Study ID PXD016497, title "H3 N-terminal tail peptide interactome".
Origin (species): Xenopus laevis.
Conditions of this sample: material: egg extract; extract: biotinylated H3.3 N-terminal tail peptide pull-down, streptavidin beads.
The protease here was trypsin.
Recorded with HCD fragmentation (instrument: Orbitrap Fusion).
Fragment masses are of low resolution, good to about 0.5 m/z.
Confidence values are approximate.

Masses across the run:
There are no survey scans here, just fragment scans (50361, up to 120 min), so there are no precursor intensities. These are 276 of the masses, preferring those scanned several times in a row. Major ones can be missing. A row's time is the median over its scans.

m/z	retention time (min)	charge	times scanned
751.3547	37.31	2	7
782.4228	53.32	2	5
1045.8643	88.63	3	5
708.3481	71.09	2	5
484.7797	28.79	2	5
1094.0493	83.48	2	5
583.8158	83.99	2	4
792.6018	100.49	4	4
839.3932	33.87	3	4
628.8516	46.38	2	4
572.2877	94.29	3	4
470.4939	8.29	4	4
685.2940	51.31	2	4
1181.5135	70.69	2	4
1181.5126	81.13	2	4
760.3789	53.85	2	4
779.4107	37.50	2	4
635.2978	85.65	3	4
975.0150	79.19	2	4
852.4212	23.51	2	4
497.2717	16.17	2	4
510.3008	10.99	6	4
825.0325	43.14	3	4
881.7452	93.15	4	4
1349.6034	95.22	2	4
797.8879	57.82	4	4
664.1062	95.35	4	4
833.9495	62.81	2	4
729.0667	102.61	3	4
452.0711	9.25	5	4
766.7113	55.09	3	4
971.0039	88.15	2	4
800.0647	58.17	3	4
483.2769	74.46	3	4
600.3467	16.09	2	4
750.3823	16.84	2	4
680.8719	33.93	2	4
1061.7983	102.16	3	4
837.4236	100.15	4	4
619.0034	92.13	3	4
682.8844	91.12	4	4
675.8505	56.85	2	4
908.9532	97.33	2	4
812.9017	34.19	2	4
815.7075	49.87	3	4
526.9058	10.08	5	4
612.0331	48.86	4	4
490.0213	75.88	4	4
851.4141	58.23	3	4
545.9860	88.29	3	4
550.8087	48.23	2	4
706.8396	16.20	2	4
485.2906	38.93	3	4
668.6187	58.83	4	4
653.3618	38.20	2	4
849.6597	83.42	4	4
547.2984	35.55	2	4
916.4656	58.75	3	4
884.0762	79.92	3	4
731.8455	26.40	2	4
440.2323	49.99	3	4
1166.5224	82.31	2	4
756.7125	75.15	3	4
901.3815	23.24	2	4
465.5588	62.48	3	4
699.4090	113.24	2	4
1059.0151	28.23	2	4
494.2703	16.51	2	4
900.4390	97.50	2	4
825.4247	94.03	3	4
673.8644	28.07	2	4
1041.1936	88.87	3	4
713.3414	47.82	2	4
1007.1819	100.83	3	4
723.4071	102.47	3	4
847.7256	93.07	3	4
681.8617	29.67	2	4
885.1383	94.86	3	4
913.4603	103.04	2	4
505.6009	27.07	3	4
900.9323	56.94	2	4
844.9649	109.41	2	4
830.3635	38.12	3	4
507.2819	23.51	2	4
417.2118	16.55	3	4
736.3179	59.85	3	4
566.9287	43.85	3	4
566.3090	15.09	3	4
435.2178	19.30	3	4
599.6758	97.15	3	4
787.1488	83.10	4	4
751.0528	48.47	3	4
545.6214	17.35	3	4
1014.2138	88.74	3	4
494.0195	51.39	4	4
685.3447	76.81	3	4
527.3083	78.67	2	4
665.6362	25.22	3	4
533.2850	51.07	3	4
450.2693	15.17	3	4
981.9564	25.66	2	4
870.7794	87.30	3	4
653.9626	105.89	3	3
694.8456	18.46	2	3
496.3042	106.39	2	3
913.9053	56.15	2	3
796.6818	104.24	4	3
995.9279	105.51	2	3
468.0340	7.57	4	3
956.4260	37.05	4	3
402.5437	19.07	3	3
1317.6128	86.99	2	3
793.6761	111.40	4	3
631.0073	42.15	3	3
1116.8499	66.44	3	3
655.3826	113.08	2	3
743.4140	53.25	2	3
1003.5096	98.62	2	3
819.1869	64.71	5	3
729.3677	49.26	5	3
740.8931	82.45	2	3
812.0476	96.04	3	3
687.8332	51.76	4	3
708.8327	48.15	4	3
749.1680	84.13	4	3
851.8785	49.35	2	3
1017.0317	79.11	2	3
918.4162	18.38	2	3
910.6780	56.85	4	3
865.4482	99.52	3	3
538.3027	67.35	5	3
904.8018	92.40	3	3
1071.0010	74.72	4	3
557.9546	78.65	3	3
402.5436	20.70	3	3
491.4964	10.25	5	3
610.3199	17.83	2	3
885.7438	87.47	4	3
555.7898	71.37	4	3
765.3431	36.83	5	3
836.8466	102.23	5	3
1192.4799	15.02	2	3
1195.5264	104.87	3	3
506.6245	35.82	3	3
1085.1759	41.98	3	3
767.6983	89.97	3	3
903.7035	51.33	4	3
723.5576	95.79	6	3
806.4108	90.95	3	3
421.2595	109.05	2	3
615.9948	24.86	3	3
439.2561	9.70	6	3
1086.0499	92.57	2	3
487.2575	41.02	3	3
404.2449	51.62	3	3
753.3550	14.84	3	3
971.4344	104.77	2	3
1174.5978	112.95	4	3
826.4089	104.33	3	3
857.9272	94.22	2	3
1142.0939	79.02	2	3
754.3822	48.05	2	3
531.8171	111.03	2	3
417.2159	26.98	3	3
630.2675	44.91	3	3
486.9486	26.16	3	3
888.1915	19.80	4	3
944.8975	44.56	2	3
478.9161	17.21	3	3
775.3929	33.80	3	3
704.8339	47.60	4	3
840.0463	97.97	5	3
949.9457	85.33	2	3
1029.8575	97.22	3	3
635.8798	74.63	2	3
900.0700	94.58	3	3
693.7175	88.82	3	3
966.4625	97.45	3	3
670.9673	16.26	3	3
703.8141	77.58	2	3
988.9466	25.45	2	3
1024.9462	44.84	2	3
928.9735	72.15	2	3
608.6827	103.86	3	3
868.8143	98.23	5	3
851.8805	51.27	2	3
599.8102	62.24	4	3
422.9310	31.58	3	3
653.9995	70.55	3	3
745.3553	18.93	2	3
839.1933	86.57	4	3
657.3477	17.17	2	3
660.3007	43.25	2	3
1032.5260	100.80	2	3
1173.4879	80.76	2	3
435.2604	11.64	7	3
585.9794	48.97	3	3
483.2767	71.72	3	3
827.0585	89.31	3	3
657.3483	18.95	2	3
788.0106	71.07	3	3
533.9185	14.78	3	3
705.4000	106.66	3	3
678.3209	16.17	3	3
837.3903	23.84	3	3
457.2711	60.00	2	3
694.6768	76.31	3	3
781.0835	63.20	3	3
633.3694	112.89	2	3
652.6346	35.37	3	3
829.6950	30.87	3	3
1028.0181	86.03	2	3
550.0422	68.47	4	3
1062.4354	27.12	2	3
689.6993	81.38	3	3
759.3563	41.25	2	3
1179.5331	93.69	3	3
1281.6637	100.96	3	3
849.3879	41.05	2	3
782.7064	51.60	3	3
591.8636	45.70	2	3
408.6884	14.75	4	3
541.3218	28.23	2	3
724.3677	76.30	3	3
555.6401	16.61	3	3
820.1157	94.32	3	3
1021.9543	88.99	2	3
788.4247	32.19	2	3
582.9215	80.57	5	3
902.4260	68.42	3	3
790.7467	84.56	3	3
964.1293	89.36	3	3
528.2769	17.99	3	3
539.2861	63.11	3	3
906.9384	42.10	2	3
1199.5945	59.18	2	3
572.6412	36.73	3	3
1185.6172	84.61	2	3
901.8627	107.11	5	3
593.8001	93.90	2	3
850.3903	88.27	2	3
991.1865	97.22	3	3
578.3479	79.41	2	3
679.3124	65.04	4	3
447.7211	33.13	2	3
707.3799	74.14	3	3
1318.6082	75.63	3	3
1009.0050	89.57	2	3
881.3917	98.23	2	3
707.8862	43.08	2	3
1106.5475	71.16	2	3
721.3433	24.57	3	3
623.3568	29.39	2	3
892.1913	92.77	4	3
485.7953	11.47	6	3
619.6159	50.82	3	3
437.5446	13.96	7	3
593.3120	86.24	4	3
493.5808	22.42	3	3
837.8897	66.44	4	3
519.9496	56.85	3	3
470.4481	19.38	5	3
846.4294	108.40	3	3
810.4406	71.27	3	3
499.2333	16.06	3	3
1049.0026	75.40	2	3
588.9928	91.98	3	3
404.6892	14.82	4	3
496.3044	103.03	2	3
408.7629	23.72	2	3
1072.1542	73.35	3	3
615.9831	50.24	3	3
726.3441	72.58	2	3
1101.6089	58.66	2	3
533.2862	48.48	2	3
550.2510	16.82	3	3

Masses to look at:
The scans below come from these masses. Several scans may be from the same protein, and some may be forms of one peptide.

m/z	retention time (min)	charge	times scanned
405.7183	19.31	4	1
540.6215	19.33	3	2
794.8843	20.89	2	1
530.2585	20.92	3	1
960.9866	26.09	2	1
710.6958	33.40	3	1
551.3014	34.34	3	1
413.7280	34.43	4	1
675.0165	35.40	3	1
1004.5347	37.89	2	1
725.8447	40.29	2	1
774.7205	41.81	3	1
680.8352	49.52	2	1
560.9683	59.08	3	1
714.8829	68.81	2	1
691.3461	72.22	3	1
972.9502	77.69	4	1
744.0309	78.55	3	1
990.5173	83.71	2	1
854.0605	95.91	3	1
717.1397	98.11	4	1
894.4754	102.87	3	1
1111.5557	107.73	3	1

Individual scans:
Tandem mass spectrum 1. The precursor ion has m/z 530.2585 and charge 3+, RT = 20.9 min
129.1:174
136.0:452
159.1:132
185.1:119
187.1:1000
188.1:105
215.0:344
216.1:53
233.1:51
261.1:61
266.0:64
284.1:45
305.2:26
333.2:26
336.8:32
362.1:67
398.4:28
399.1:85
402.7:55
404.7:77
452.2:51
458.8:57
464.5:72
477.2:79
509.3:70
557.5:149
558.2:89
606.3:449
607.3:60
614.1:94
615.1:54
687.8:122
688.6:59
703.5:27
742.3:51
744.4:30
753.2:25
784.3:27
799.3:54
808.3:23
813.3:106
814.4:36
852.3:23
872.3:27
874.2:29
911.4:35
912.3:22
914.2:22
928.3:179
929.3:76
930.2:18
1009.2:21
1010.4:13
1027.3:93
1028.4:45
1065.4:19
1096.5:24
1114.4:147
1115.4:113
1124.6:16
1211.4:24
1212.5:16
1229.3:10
Interpreted peaks: 129.1 = y1-18 or y2-18^2+; 136.0 = imm. Y; 187.1 = a2; 215.0 = b2; 362.1 = y3; 477.2 = y4; 557.5 = y10^2+; 606.3 = y11^2+; 614.1 = y5 or b11^2+; 687.8 = y12^2+; 742.3 = y6; 744.4 = y13^2+; 813.3 = y7; 814.4 = y7 isotope; 928.3 = y8; 929.3 = y8 isotope; 1027.3 = y9; 1028.4 = y9 isotope; 1114.4 = y10; 1115.4 = y10 isotope; 1211.4 = y11; 1212.5 = y11 isotope
Interpretation: TLYPSVDAQHDSQK (prob. 99%)

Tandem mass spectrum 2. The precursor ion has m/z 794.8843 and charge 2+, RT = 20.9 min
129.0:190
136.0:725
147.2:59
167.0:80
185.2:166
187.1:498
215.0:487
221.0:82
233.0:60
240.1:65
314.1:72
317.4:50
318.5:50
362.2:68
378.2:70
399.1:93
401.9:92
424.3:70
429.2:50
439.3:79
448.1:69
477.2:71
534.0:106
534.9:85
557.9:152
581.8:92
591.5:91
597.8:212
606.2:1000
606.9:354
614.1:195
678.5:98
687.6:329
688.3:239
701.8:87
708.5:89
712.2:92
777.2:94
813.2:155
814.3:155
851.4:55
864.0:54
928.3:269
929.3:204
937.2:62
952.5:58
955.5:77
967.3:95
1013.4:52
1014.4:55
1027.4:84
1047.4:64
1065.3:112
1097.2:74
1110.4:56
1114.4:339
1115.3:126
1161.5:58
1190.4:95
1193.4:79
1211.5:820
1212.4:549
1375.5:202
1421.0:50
Same neutral mass as scan 1, at another charge and at about the same time. Shared peaks include scan 1's y7, y8, y9, y10, y10^2+, y11, y11^2+ and y12^2+.
Interpreted peaks: 129.0 = y1-18; 136.0 = imm. Y; 147.2 = y1; 187.1 = a2; 215.0 = b2; 362.2 = y3; 378.2 = b3; 477.2 = y4; 557.9 = y10^2+; 606.2 = y11^2+; 614.1 = y5; 687.6 = y12^2+; 813.2 = y7; 928.3 = y8; 929.3 = y8 isotope; 1027.4 = y9; 1114.4 = y10; 1115.3 = y10 isotope; 1193.4 = y11-18; 1211.5 = y11; 1212.4 = y11 isotope
Interpretation: TLYPSVDAQHDSQK (prob. 99%)

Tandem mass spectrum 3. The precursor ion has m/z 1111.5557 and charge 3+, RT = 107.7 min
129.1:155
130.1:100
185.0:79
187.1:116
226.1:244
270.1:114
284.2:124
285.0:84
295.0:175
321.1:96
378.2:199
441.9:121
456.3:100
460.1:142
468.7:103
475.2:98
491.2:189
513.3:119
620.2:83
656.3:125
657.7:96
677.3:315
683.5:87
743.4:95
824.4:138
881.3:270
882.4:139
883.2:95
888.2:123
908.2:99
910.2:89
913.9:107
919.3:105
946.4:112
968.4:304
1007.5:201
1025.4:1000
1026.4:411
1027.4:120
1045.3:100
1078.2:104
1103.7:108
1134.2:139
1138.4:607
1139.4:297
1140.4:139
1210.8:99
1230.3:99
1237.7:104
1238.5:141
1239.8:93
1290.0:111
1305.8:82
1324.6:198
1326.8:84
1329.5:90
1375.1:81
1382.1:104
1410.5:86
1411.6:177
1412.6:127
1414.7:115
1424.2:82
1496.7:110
Interpreted peaks: 129.1 = y1-18; 187.1 = a2; 321.1 = y3; 378.2 = y4; 491.2 = y5; 513.3 = y11^2+; 620.2 = y6; 656.3 = b7-18; 677.3 = y7; 743.4 = b8-18; 824.4 = y8; 881.3 = y9; 882.4 = y9 isotope; 919.3 = y19^2+; 946.4 = b10; 968.4 = y10; 1025.4 = y11; 1026.4 = y11 isotope; 1138.4 = y12; 1139.4 = y12 isotope; 1324.6 = y14; 1411.6 = y15; 1412.6 = y15 isotope; 1496.7 = b15
Interpretation: ITSVATTSNAVNSYSPQSLSSVLGSGFGELGSSK (prob. 90%)

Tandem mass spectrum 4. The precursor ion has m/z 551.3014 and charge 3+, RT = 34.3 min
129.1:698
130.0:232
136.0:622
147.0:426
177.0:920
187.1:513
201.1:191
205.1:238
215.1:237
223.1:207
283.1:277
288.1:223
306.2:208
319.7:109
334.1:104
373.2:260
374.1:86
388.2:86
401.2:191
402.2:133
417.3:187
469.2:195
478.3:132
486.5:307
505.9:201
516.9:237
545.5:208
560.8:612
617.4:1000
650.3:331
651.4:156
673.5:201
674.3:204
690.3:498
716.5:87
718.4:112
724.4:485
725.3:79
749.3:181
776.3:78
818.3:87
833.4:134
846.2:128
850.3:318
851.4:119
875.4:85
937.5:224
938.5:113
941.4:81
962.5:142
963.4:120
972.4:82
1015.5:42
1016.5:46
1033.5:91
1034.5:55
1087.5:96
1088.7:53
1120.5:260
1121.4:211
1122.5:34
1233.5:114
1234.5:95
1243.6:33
Interpreted peaks: 129.1 = y1-18; 147.0 = y1; 177.0 = a2; 187.1 = b2-18; 205.1 = b2; 288.1 = b3-18; 306.2 = b3; 388.2 = y3; 401.2 = b4-18 or b8-18^2+; 417.3 = y7^2+; 545.5 = prec-18^3+; 560.8 = y10^2+; 617.4 = y11^2+; 674.3 = y12^2+; 690.3 = b7; 718.4 = y6; 724.4 = y13^2+; 833.4 = y7; 962.5 = y8; 1015.5 = y9-18; 1016.5 = y9-17; 1033.5 = y9; 1034.5 = y9 isotope; 1120.5 = y10; 1121.4 = y10 isotope; 1233.5 = y11; 1234.5 = y11 isotope
Interpretation: GFTILSAEDKDSLKK (prob. 99%)

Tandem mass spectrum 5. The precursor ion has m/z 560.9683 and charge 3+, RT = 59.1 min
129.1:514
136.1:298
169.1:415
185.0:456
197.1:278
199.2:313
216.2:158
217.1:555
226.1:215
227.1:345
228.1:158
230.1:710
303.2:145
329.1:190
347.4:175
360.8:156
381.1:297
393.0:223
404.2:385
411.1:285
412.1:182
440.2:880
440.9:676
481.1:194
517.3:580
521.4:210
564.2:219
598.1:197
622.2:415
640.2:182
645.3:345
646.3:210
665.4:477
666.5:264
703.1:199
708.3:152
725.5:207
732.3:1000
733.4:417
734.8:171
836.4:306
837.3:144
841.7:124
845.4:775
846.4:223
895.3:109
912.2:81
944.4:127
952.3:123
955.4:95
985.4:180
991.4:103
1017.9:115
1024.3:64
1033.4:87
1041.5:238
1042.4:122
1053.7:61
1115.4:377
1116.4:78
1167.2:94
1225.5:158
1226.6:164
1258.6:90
Interpreted peaks: 230.1 = b2; 303.2 = y2; 404.2 = y3; 517.3 = y4; 521.4 = y9^2+; 640.2 = b6; 645.3 = y5; 732.3 = y6; 733.4 = y6 isotope; 836.4 = b8; 837.3 = b8 isotope; 845.4 = y7; 846.4 = y7 isotope; 944.4 = y8; 1041.5 = y9; 1042.4 = y9 isotope; 1225.5 = y11
Interpretation: TQPEPSPVLSQLTQR (prob. 99%)

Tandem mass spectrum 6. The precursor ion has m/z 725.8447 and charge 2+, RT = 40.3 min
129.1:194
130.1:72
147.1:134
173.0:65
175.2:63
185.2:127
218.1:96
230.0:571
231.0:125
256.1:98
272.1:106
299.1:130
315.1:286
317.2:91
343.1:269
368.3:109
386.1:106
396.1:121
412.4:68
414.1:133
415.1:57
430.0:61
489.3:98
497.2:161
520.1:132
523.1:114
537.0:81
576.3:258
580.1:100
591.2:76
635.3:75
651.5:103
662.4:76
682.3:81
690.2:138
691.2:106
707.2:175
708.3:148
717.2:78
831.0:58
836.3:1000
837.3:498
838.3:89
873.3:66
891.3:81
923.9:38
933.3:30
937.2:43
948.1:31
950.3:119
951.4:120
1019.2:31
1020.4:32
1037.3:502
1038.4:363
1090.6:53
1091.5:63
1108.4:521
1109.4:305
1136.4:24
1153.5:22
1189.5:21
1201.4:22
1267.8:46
Interpreted peaks: 129.1 = y1-18; 147.1 = y1; 173.0 = b2; 218.1 = y2; 230.0 = b3; 299.1 = y3-18; 315.1 = a4; 317.2 = y3; 343.1 = b4; 386.1 = a5; 396.1 = b5-18; 414.1 = b5; 489.3 = y5; 576.3 = y6; 836.3 = y8; 837.3 = y8 isotope; 933.3 = y9-17; 950.3 = y9; 1019.2 = b11; 1020.4 = y10-17; 1037.3 = y10; 1038.4 = y10 isotope; 1090.6 = y11-18; 1091.5 = y11-17; 1108.4 = y11; 1109.4 = y11 isotope
Interpretation: DGGLASNPYSGDVAK (prob. 99%)

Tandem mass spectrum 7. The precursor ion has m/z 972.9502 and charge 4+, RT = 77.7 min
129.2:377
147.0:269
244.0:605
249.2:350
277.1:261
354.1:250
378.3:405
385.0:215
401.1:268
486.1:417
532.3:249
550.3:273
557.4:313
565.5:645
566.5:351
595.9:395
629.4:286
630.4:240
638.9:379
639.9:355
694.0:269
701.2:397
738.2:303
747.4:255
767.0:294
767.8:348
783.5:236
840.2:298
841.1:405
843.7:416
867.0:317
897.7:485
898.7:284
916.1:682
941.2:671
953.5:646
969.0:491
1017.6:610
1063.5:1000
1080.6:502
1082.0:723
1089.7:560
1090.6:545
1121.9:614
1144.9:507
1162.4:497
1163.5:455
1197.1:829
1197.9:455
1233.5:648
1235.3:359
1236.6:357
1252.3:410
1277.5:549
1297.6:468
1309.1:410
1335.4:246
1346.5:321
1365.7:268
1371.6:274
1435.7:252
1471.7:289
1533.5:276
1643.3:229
Interpreted peaks: 401.1 = b4; 486.1 = y4; 532.3 = y9^2+; 701.2 = y6; 767.0 = y14^2+; 840.2 = y15^2+; 916.1 = y8; 1063.5 = y9; 1089.7 = y19^2+; 1162.4 = y10; 1163.5 = y10 isotope; 1197.1 = y21^2+; 1197.9 = b22-18^2+; 1297.6 = y23^2+; 1346.5 = y12
Interpretation: QQSGTETDTVTFEASQQQQNFGEALVFTNSQHSSR isolated at M+1 (prob. 85%)

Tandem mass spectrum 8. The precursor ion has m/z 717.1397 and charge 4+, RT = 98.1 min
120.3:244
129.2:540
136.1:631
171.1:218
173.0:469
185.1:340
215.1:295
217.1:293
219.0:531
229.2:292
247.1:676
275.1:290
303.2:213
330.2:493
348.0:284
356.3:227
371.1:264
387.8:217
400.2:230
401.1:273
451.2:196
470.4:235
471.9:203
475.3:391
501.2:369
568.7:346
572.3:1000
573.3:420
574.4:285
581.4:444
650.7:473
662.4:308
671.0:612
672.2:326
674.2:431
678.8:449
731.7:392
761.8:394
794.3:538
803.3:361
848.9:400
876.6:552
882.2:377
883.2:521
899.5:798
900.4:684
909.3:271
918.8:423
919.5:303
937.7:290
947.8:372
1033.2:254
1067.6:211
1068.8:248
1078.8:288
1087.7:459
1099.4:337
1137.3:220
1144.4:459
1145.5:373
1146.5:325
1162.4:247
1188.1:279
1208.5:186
Interpreted peaks: 120.3 = imm. F; 219.0 = a2; 229.2 = b2-18; 247.1 = b2; 275.1 = y2; 348.0 = b3; 371.1 = y3-17; 401.1 = b4-18; 501.2 = y4; 572.3 = y5; 573.3 = y5 isotope; 899.5 = y8; 1087.7 = y20^2+; 1099.4 = y10; 1137.3 = y21^2+
Interpretation: VFTASSVPTENHITPGQSIDLVALLQK (prob. 90%)

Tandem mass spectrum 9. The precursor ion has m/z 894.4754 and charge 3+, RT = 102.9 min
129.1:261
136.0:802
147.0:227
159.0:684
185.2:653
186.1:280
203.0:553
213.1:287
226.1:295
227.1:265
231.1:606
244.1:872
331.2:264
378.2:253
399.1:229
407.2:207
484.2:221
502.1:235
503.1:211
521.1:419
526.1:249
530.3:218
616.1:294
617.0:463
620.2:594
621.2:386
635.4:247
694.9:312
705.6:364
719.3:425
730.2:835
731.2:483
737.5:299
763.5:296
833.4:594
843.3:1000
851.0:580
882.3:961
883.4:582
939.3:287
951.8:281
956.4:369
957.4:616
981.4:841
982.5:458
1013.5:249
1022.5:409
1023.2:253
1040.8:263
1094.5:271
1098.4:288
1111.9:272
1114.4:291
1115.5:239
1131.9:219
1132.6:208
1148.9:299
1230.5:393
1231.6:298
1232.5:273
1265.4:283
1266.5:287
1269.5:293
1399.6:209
Interpreted peaks: 129.1 = y1-18; 136.0 = imm. Y; 147.0 = y1; 159.0 = imm. W; 185.2 = a2; 213.1 = b2; 226.1 = y2-18; 244.1 = y2; 399.1 = b4; 407.2 = y3; 484.2 = a5; 521.1 = y4; 530.3 = b10^2+; 616.1 = b12^2+; 620.2 = y5; 719.3 = y6; 737.5 = b14^2+; 833.4 = b8; 851.0 = b16^2+; 882.3 = y7; 883.4 = y7 isotope; 981.4 = y8; 982.5 = y8 isotope; 1022.5 = b19-18^2+; 1094.5 = y9; 1230.5 = b12; 1231.6 = b12 isotope; 1399.6 = b13-17
Interpretation: LVEGILHAPENGWGNLVYVVNYPK (prob. 99%)

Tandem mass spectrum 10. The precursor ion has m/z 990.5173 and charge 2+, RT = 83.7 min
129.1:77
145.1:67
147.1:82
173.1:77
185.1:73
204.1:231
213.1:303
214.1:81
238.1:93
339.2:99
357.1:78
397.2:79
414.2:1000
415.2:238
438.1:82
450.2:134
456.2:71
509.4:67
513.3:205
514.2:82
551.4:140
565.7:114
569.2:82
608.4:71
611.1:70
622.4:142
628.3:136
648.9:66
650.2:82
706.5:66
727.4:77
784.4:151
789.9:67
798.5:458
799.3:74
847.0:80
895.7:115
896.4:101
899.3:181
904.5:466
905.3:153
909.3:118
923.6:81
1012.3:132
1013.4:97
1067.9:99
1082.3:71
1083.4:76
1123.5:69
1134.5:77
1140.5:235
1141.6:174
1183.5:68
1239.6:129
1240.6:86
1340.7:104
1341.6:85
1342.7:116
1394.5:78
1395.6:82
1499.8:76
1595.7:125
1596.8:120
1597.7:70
Interpreted peaks: 129.1 = y1-18; 145.1 = a2; 147.1 = y1; 173.1 = b2; 204.1 = y2; 357.1 = a4; 397.2 = y4-17; 414.2 = y4; 415.2 = y4 isotope; 513.3 = y5; 514.2 = y5 isotope; 569.2 = b6; 628.3 = y6; 706.5 = y14^2+; 727.4 = y7; 784.4 = y8; 798.5 = y16^2+; 847.0 = y17-18^2+; 899.3 = y9; 904.5 = y18^2+; 1123.5 = y11-17; 1140.5 = y11; 1141.6 = y11 isotope; 1239.6 = y12; 1240.6 = y12 isotope; 1340.7 = y13; 1341.6 = y13 isotope; 1595.7 = y16; 1596.8 = y16 isotope
Interpretation: TAPDPSATVQLDGVDVPLGK (prob. 99%)

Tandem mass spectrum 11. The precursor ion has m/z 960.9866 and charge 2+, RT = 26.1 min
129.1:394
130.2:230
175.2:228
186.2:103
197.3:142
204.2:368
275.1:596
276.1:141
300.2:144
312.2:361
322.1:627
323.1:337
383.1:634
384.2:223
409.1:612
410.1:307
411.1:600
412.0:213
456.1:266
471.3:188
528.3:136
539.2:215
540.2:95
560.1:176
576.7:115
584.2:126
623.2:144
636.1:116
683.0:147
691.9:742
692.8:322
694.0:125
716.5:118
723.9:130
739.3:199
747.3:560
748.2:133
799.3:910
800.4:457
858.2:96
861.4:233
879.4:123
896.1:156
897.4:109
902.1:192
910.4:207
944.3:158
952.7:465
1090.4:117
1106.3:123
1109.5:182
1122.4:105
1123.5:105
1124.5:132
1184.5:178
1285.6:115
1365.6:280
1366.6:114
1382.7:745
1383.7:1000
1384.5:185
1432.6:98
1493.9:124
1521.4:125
Interpreted peaks: 129.1 = y1-18; 204.2 = y2; 275.1 = y3; 312.2 = b3; 383.1 = a4; 411.1 = b4; 412.0 = b4 isotope; 471.3 = y5; 528.3 = y6; 539.2 = b5; 540.2 = b5 isotope; 636.1 = b6; 691.9 = y14^2+; 799.3 = y9; 800.4 = y9 isotope; 1122.4 = b10; 1184.5 = y12; 1285.6 = y13; 1365.6 = a13 or y14-17; 1382.7 = y14; 1432.6 = b14-18
Interpretation: [Gln->pyro-Glu]-QEAVQPTEKQPSSGPVAGK (prob. 99%)

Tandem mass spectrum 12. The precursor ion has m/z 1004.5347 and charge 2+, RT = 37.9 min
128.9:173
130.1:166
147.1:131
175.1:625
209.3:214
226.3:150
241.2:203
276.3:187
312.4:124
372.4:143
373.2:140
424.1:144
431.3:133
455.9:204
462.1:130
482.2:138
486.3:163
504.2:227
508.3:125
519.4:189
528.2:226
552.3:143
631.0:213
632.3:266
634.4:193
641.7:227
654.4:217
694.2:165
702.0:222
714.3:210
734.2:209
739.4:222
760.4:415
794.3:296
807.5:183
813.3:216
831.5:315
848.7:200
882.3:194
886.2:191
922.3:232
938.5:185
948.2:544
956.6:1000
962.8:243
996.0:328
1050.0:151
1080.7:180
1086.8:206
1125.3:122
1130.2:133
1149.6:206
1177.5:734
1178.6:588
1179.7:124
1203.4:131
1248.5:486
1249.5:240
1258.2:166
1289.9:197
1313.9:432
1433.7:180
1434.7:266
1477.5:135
Interpreted peaks: 175.1 = y1; 312.4 = y2; 486.3 = b4-18; 504.2 = b4; 632.3 = b6; 760.4 = b7; 813.3 = b8-18; 831.5 = b8; 948.2 = y17^2+; 996.0 = prec-18^2+; 1080.7 = y9; 1177.5 = y10; 1178.6 = y10 isotope; 1248.5 = y11; 1249.5 = y11 isotope; 1433.7 = y13
Interpretation: [Acetyl]-AFKDAGKAPVEQEVAIHR (prob. 99%)

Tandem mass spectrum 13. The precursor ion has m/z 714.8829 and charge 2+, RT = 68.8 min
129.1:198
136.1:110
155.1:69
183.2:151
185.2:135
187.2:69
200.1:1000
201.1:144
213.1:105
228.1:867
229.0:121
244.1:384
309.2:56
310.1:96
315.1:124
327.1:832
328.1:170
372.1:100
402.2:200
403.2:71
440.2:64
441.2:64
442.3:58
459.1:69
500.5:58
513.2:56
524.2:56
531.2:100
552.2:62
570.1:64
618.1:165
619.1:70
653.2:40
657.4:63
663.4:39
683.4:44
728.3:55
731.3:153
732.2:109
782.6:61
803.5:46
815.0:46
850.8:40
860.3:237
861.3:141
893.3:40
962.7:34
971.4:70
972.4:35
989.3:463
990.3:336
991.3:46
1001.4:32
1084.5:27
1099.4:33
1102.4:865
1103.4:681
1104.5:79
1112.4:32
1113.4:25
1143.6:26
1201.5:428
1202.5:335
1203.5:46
Interpreted peaks: 129.1 = y1-18; 200.1 = a2; 228.1 = b2; 244.1 = y2; 309.2 = b3-18; 310.1 = b3-17; 315.1 = y3; 327.1 = b3; 402.2 = y4; 403.2 = y4 isotope; 440.2 = b4; 513.2 = y5-18; 531.2 = y5; 552.2 = b5-17; 618.1 = y6; 619.1 = y6 isotope; 731.3 = y7; 860.3 = y8; 861.3 = y8 isotope; 971.4 = y9-18; 989.3 = y9; 990.3 = y9 isotope; 1084.5 = y10-18; 1102.4 = y10; 1103.4 = y10 isotope; 1201.5 = y11; 1202.5 = y11 isotope
Interpretation: NLVLEEISESAPK (prob. 99%)

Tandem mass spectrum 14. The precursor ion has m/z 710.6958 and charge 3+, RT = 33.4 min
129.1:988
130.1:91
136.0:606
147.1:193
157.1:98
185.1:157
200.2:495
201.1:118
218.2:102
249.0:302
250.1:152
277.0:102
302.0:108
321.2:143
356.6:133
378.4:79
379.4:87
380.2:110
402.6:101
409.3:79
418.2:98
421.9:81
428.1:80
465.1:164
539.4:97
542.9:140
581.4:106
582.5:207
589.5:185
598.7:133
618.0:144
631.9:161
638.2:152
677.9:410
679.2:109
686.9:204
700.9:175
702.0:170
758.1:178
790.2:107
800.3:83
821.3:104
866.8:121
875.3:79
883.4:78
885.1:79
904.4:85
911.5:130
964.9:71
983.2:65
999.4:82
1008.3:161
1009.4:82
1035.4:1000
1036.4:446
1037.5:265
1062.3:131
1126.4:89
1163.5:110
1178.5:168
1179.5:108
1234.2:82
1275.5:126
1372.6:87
Interpreted peaks: 129.1 = y1-18; 147.1 = y1; 249.0 = b2-17; 428.1 = b7^2+; 589.5 = y11^2+; 638.2 = y12^2+; 677.9 = y13-18^2+; 686.9 = y13^2+; 758.1 = b6; 800.3 = y15^2+; 911.5 = y8; 1178.5 = y11; 1179.5 = y11 isotope; 1275.5 = y12; 1372.6 = y13
Interpretation: QHHQQVPPPGLESFSSQVK (prob. 90%)

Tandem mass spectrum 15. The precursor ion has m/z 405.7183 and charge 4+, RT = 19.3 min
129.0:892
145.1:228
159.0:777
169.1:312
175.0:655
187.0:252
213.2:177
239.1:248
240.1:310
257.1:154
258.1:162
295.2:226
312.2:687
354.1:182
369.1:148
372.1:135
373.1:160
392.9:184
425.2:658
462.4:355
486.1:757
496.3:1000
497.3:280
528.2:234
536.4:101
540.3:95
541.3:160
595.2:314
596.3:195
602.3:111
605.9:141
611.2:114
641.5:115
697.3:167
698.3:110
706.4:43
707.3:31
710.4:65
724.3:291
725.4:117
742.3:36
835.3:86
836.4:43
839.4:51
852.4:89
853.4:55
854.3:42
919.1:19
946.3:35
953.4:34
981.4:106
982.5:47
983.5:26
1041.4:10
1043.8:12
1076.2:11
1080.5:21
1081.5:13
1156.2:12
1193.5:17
Relative to scan 12, this peptide measures about 388.21 Da lighter. Recurring here: that scan's y1, y2 and y9. Moved by the same mass: that scan's b7 to 372.1 (b4 here).
Interpreted peaks: 159.0 = a2; 169.1 = b2-18; 175.0 = y1; 187.0 = b2; 213.2 = y3^2+ or b5-18^2+; 295.2 = y2-17; 312.2 = y2; 354.1 = b4-18; 372.1 = b4; 425.2 = y3; 496.3 = y4; 497.3 = y4 isotope; 540.3 = b6; 541.3 = y9^2+; 595.2 = y5; 706.4 = y6-18; 724.3 = y6; 725.4 = y6 isotope; 852.4 = y7; 853.4 = y7 isotope; 981.4 = y8; 982.5 = y8 isotope; 1080.5 = y9; 1081.5 = y9 isotope
Interpretation: DAGKAPVEQEVAIHR (prob. 99%)

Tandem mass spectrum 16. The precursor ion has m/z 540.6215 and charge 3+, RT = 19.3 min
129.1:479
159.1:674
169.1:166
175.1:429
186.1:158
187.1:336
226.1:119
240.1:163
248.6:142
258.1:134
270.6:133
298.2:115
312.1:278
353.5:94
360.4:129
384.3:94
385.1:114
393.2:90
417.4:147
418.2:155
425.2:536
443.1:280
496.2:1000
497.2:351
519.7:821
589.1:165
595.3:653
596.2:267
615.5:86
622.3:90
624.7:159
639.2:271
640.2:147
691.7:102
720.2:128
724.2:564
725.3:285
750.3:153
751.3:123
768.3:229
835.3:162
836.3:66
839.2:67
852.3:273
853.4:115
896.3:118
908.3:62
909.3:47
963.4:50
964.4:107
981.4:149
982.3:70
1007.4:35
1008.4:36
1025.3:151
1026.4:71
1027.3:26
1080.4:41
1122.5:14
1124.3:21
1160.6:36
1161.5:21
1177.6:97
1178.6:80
Same neutral mass as scan 15, in a different charge state and at about the same time. Shared peaks include that scan's y2, y3, y4, y5, y6, y7, y8 and y9.
Interpreted peaks: 159.1 = a2; 169.1 = b2-18; 175.1 = y1; 187.1 = b2; 226.1 = b3-18; 248.6 = y4^2+; 270.6 = b6^2+; 298.2 = y5^2+; 312.1 = y2; 385.1 = b8^2+; 393.2 = y10^3+; 425.2 = y3; 443.1 = b5; 496.2 = y4; 497.2 = y4 isotope; 589.1 = y10^2+ or b12-18^2+; 595.3 = y5; 596.2 = y5 isotope; 624.7 = y11^2+; 639.2 = b7; 640.2 = b7 isotope; 724.2 = y6; 725.3 = y6 isotope; 750.3 = b8-18; 768.3 = b8; 835.3 = y7-17; 836.3 = y7-17 isotope; 852.3 = y7; 853.4 = y7 isotope; 896.3 = b9; 963.4 = y8-18; 964.4 = y8-17; 981.4 = y8; 982.3 = y8 isotope; 1007.4 = b10-18; 1008.4 = b10-17; 1025.3 = b10; 1026.4 = b10 isotope; 1080.4 = y9; 1124.3 = b11; 1160.6 = y10-17; 1161.5 = y10-17 isotope; 1177.6 = y10; 1178.6 = y10 isotope
Interpretation: DAGKAPVEQEVAIHR (prob. 99%)

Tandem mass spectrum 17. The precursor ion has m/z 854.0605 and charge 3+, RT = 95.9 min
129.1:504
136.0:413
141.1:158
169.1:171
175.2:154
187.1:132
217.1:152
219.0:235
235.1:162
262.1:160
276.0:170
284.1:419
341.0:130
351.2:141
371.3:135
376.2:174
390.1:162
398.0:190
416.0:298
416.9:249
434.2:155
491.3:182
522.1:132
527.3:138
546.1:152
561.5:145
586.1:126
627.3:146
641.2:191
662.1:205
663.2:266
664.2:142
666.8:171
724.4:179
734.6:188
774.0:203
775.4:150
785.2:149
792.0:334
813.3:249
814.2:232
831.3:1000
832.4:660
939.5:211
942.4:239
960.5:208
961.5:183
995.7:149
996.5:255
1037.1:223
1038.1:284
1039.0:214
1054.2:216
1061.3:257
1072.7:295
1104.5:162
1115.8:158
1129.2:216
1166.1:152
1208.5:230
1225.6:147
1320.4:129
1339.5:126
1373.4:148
Interpreted peaks: 129.1 = y1-18; 136.0 = imm. Y; 187.1 = y2-17; 235.1 = b2; 376.2 = y4; 434.2 = b4; 491.3 = y5 or b5; 662.1 = b7-17; 663.2 = y7; 664.2 = y7 isotope; 792.0 = b15-18^2+; 813.3 = y9-18; 831.3 = y9; 832.4 = y9 isotope; 939.5 = b9; 942.4 = y10-18; 960.5 = y10; 1061.3 = y11; 1339.5 = y13
Interpretation: FSAQGMGIFNPADYTEPAATDATGK (prob. 99%)

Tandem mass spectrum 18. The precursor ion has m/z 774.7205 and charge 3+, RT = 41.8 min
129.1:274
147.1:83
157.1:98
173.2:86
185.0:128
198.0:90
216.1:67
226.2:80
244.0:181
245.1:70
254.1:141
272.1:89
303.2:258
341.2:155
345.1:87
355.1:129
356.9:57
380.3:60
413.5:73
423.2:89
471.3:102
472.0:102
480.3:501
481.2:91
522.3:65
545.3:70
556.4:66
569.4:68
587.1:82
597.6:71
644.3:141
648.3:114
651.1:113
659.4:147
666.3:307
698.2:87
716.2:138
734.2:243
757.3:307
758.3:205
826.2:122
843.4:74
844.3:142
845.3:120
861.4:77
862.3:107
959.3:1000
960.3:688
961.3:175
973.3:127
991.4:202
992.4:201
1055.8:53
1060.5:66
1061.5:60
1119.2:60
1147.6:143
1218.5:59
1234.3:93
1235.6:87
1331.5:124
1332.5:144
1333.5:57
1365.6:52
Interpreted peaks: 129.1 = y1-18; 147.1 = y1; 173.2 = y3^2+; 226.2 = y2-18; 244.0 = y2; 345.1 = y3; 480.3 = y9^2+; 587.1 = b5; 644.3 = b6; 666.3 = y13^2+; 716.2 = y7-18; 734.2 = y7; 757.3 = b7; 844.3 = b8; 862.3 = y8; 959.3 = y9; 960.3 = y9 isotope; 973.3 = b9-18; 991.4 = b9; 1060.5 = y10; 1234.3 = y12; 1331.5 = y13
Interpretation: SLKEEGISFPSSTPQSTSNTPK (prob. 99%)

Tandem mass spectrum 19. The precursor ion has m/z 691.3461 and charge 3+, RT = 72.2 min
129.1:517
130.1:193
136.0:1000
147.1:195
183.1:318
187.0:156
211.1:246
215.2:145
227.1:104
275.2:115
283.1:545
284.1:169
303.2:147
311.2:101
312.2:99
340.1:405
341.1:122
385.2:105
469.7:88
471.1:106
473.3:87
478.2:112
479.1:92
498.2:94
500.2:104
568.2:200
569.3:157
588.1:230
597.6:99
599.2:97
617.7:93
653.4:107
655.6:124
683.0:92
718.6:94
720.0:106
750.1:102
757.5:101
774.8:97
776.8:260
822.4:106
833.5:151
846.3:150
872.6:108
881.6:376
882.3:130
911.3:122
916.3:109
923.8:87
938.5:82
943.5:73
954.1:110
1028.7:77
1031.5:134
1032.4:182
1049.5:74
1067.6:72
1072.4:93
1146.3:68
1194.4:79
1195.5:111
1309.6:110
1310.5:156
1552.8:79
Interpreted peaks: 129.1 = y1-18; 136.0 = imm. Y; 147.1 = y1; 275.2 = y2; 283.1 = a2; 311.2 = b2; 473.3 = y4; 588.1 = y5 or y15^3+; 597.6 = y10^2+; 655.6 = y11^2+; 776.8 = y13^2+; 846.3 = y7; 872.6 = y15-18^2+; 881.6 = y15^2+; 1031.5 = y9; 1194.4 = y10; 1309.6 = y11
Interpretation: FYPLEIDYGQEEDVVKK (prob. 99%)

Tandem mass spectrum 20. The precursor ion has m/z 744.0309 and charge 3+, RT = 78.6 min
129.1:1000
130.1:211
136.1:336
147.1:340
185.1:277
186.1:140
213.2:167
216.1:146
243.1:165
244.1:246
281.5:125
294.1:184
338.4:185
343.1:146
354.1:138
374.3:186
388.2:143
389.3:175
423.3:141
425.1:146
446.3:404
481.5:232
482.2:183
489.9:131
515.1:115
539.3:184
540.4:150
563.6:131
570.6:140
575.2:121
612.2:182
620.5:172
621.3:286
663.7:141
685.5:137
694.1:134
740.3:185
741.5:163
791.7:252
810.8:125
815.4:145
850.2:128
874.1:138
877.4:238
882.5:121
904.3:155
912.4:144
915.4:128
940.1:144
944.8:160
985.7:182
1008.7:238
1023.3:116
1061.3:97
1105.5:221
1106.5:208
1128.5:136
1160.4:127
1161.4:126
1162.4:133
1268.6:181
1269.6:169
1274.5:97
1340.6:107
Interpreted peaks: 129.1 = y1-18; 136.1 = imm. Y; 147.1 = y1; 216.1 = b2; 294.1 = y2; 389.3 = y3-18 or b7^2+; 446.3 = b8^2+; 539.3 = b5; 877.4 = y7; 912.4 = b16^2+; 1105.5 = y9; 1268.6 = y10; 1269.6 = y10 isotope
Interpretation: NTHADTHNAYDLEVLEIFK (prob. 99%)

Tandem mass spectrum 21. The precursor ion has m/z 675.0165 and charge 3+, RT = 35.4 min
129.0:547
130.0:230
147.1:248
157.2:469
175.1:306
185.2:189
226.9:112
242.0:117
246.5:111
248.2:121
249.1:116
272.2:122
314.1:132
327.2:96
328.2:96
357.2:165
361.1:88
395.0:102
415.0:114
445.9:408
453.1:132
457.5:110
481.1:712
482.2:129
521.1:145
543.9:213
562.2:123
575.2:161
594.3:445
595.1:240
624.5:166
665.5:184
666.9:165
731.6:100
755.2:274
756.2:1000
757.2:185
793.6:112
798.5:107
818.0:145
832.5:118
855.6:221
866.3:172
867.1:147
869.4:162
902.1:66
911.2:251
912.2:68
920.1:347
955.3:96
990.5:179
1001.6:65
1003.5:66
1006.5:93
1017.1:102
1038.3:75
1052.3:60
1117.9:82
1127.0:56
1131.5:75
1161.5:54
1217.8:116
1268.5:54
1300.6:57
Interpreted peaks: 129.0 = y1-18; 147.1 = y1; 157.2 = a2; 185.2 = b2; 248.2 = y2; 314.1 = b3; 855.6 = y14^2+; 866.3 = y7-17 or b8-18; 920.1 = y15^2+
Interpretation: AIELSLQEQKQQSYETK (prob. 90%)

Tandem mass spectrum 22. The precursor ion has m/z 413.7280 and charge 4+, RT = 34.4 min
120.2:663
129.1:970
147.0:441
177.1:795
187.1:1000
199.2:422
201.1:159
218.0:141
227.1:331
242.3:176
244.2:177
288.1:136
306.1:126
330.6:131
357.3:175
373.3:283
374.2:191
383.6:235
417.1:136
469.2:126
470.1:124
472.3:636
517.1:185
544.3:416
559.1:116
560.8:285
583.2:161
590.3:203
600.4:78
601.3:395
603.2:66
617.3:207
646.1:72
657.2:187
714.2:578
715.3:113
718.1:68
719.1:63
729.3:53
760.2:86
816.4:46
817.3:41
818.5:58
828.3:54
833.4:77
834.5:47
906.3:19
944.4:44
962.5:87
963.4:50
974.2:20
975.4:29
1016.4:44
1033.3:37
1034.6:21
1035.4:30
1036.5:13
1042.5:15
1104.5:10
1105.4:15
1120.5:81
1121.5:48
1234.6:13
Same neutral mass as scan 4, in a different charge state and at about the same time. The peaks in common include that scan's b3, y1, y7, y7^2+, y8, y10, y10^2+ and y11^2+.
Interpreted peaks: 120.2 = imm. F; 129.1 = y1-18; 147.0 = y1; 177.1 = a2; 187.1 = b2-18; 288.1 = b3-18; 306.1 = b3; 417.1 = y7^2+; 517.1 = y9^2+; 560.8 = y10^2+; 590.3 = y5; 601.3 = b6-18; 617.3 = y11^2+; 816.4 = y7-17; 833.4 = y7; 834.5 = y7 isotope; 962.5 = y8; 963.4 = y8 isotope; 1120.5 = y10; 1121.5 = y10 isotope
Interpretation: GFTILSAEDKDSLKK (prob. 99%)

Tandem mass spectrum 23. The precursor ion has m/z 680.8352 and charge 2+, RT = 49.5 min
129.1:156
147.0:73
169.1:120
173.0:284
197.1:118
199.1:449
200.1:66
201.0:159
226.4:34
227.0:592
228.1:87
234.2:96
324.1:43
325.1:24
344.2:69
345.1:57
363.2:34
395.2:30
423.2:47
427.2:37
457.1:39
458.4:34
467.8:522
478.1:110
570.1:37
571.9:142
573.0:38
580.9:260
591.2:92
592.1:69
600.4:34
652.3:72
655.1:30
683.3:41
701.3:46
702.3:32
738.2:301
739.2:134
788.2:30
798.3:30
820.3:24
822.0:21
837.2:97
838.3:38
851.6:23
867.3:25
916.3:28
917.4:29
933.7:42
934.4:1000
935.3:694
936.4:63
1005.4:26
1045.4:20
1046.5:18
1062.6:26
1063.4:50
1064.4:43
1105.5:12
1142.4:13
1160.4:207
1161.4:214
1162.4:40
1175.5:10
Interpreted peaks: 129.1 = y1-18; 147.0 = y1; 173.0 = a2; 201.0 = b2; 234.2 = y2; 363.2 = y3; 427.2 = b4; 467.8 = y8^2+; 478.1 = y4; 571.9 = y10-18^2+; 580.9 = y10^2+; 591.2 = y5; 738.2 = y6; 739.2 = y6 isotope; 820.3 = y7-17; 837.2 = y7; 838.3 = y7 isotope; 916.3 = y8-18; 917.4 = y8-17; 934.4 = y8; 935.3 = y8 isotope; 1045.4 = y9-18; 1063.4 = y9; 1064.4 = y9 isotope; 1142.4 = y10-18; 1160.4 = y10
Interpretation: AEPEPVFIDESK (prob. 99%)

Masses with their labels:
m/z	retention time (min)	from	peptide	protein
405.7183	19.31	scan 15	DAGKAPVEQEVAIHR	a variant or close relative of rps20
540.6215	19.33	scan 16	DAGKAPVEQEVAIHR	a variant or close relative of rps20
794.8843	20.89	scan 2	TLYPSVDAQHDSQK	a variant or close relative of Signal transducing adapter molecule 2 (A0A974H1J4)
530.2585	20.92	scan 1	TLYPSVDAQHDSQK	a variant or close relative of Signal transducing adapter molecule 2 (A0A974H1J4)
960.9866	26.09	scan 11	[Gln->pyro-Glu]-QEAVQPTEKQPSSGPVAGK	parp1
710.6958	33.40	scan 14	QHHQQVPPPGLESFSSQVK	UBA domain-containing protein (A0A974BQT3)
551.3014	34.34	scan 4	GFTILSAEDKDSLKK	parp1
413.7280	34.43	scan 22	GFTILSAEDKDSLKK	parp1
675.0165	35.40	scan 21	AIELSLQEQKQQSYETK	Signal transducing adapter molecule 2 (A0A974H1J4)
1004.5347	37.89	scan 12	[Acetyl]-AFKDAGKAPVEQEVAIHR	a variant or close relative of rps20
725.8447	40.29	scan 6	DGGLASNPYSGDVAK	UBA domain-containing protein (A0A974BQT3)
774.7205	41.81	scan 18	SLKEEGISFPSSTPQSTSNTPK	a variant or close relative of Signal transducing adapter molecule 2 (A0A974H1J4)
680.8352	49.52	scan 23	AEPEPVFIDESK	a variant or close relative of Signal transducing adapter molecule 2 (A0A974H1J4)
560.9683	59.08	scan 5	TQPEPSPVLSQLTQR	UBA domain-containing protein (A0A974BQT3)
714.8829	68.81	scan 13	NLVLEEISESAPK	Signal transducing adapter molecule 2 (A0A974H1J4)
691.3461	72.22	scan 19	FYPLEIDYGQEEDVVKK	parp1
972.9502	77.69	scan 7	QQSGTETDTVTFEASQQQQNFGEALVFTNSQHSSR isolated at M+1	UBA domain-containing protein (A0A974BQT3)
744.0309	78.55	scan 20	NTHADTHNAYDLEVLEIFK	parp1
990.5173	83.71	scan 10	TAPDPSATVQLDGVDVPLGK	parp1
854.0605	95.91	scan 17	FSAQGMGIFNPADYTEPAATDATGK	UBA domain-containing protein (A0A974BQT3)
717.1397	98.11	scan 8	VFTASSVPTENHITPGQSIDLVALLQK	UBA domain-containing protein (A0A974BQT3)
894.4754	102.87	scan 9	LVEGILHAPENGWGNLVYVVNYPK	tardbp.S
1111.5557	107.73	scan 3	ITSVATTSNAVNSYSPQSLSSVLGSGFGELGSSK	UBA domain-containing protein (A0A974BQT3)

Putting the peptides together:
- Scans 1, 2, 13, 18, 21 and 23: 5 peptides of Signal transducing adapter molecule 2 (XELAEV_18047095mg, A0A974H1J4) or of its close relatives.
- Scans 3, 5, 6, 7, 8, 14 and 17: 7 peptides of UBA domain-containing protein (XELAEV_18000138mg, A0A974BQT3). These scans cover residues 251-275, 326-421, 479-512 and 916-930 of its 1184 residues.
- Scans 4, 10, 11, 19, 20 and 22: 5 peptides of Poly [ADP-ribose] polymerase 1 (parp1, P31669). These scans cover residues 169-183, 470-488, 621-637, 803-821 and 937-956 of its 998 residues.
- Scans 12, 15 and 16: 2 peptides of Small ribosomal subunit protein uS10 (rps20, P23403) or of its close relatives.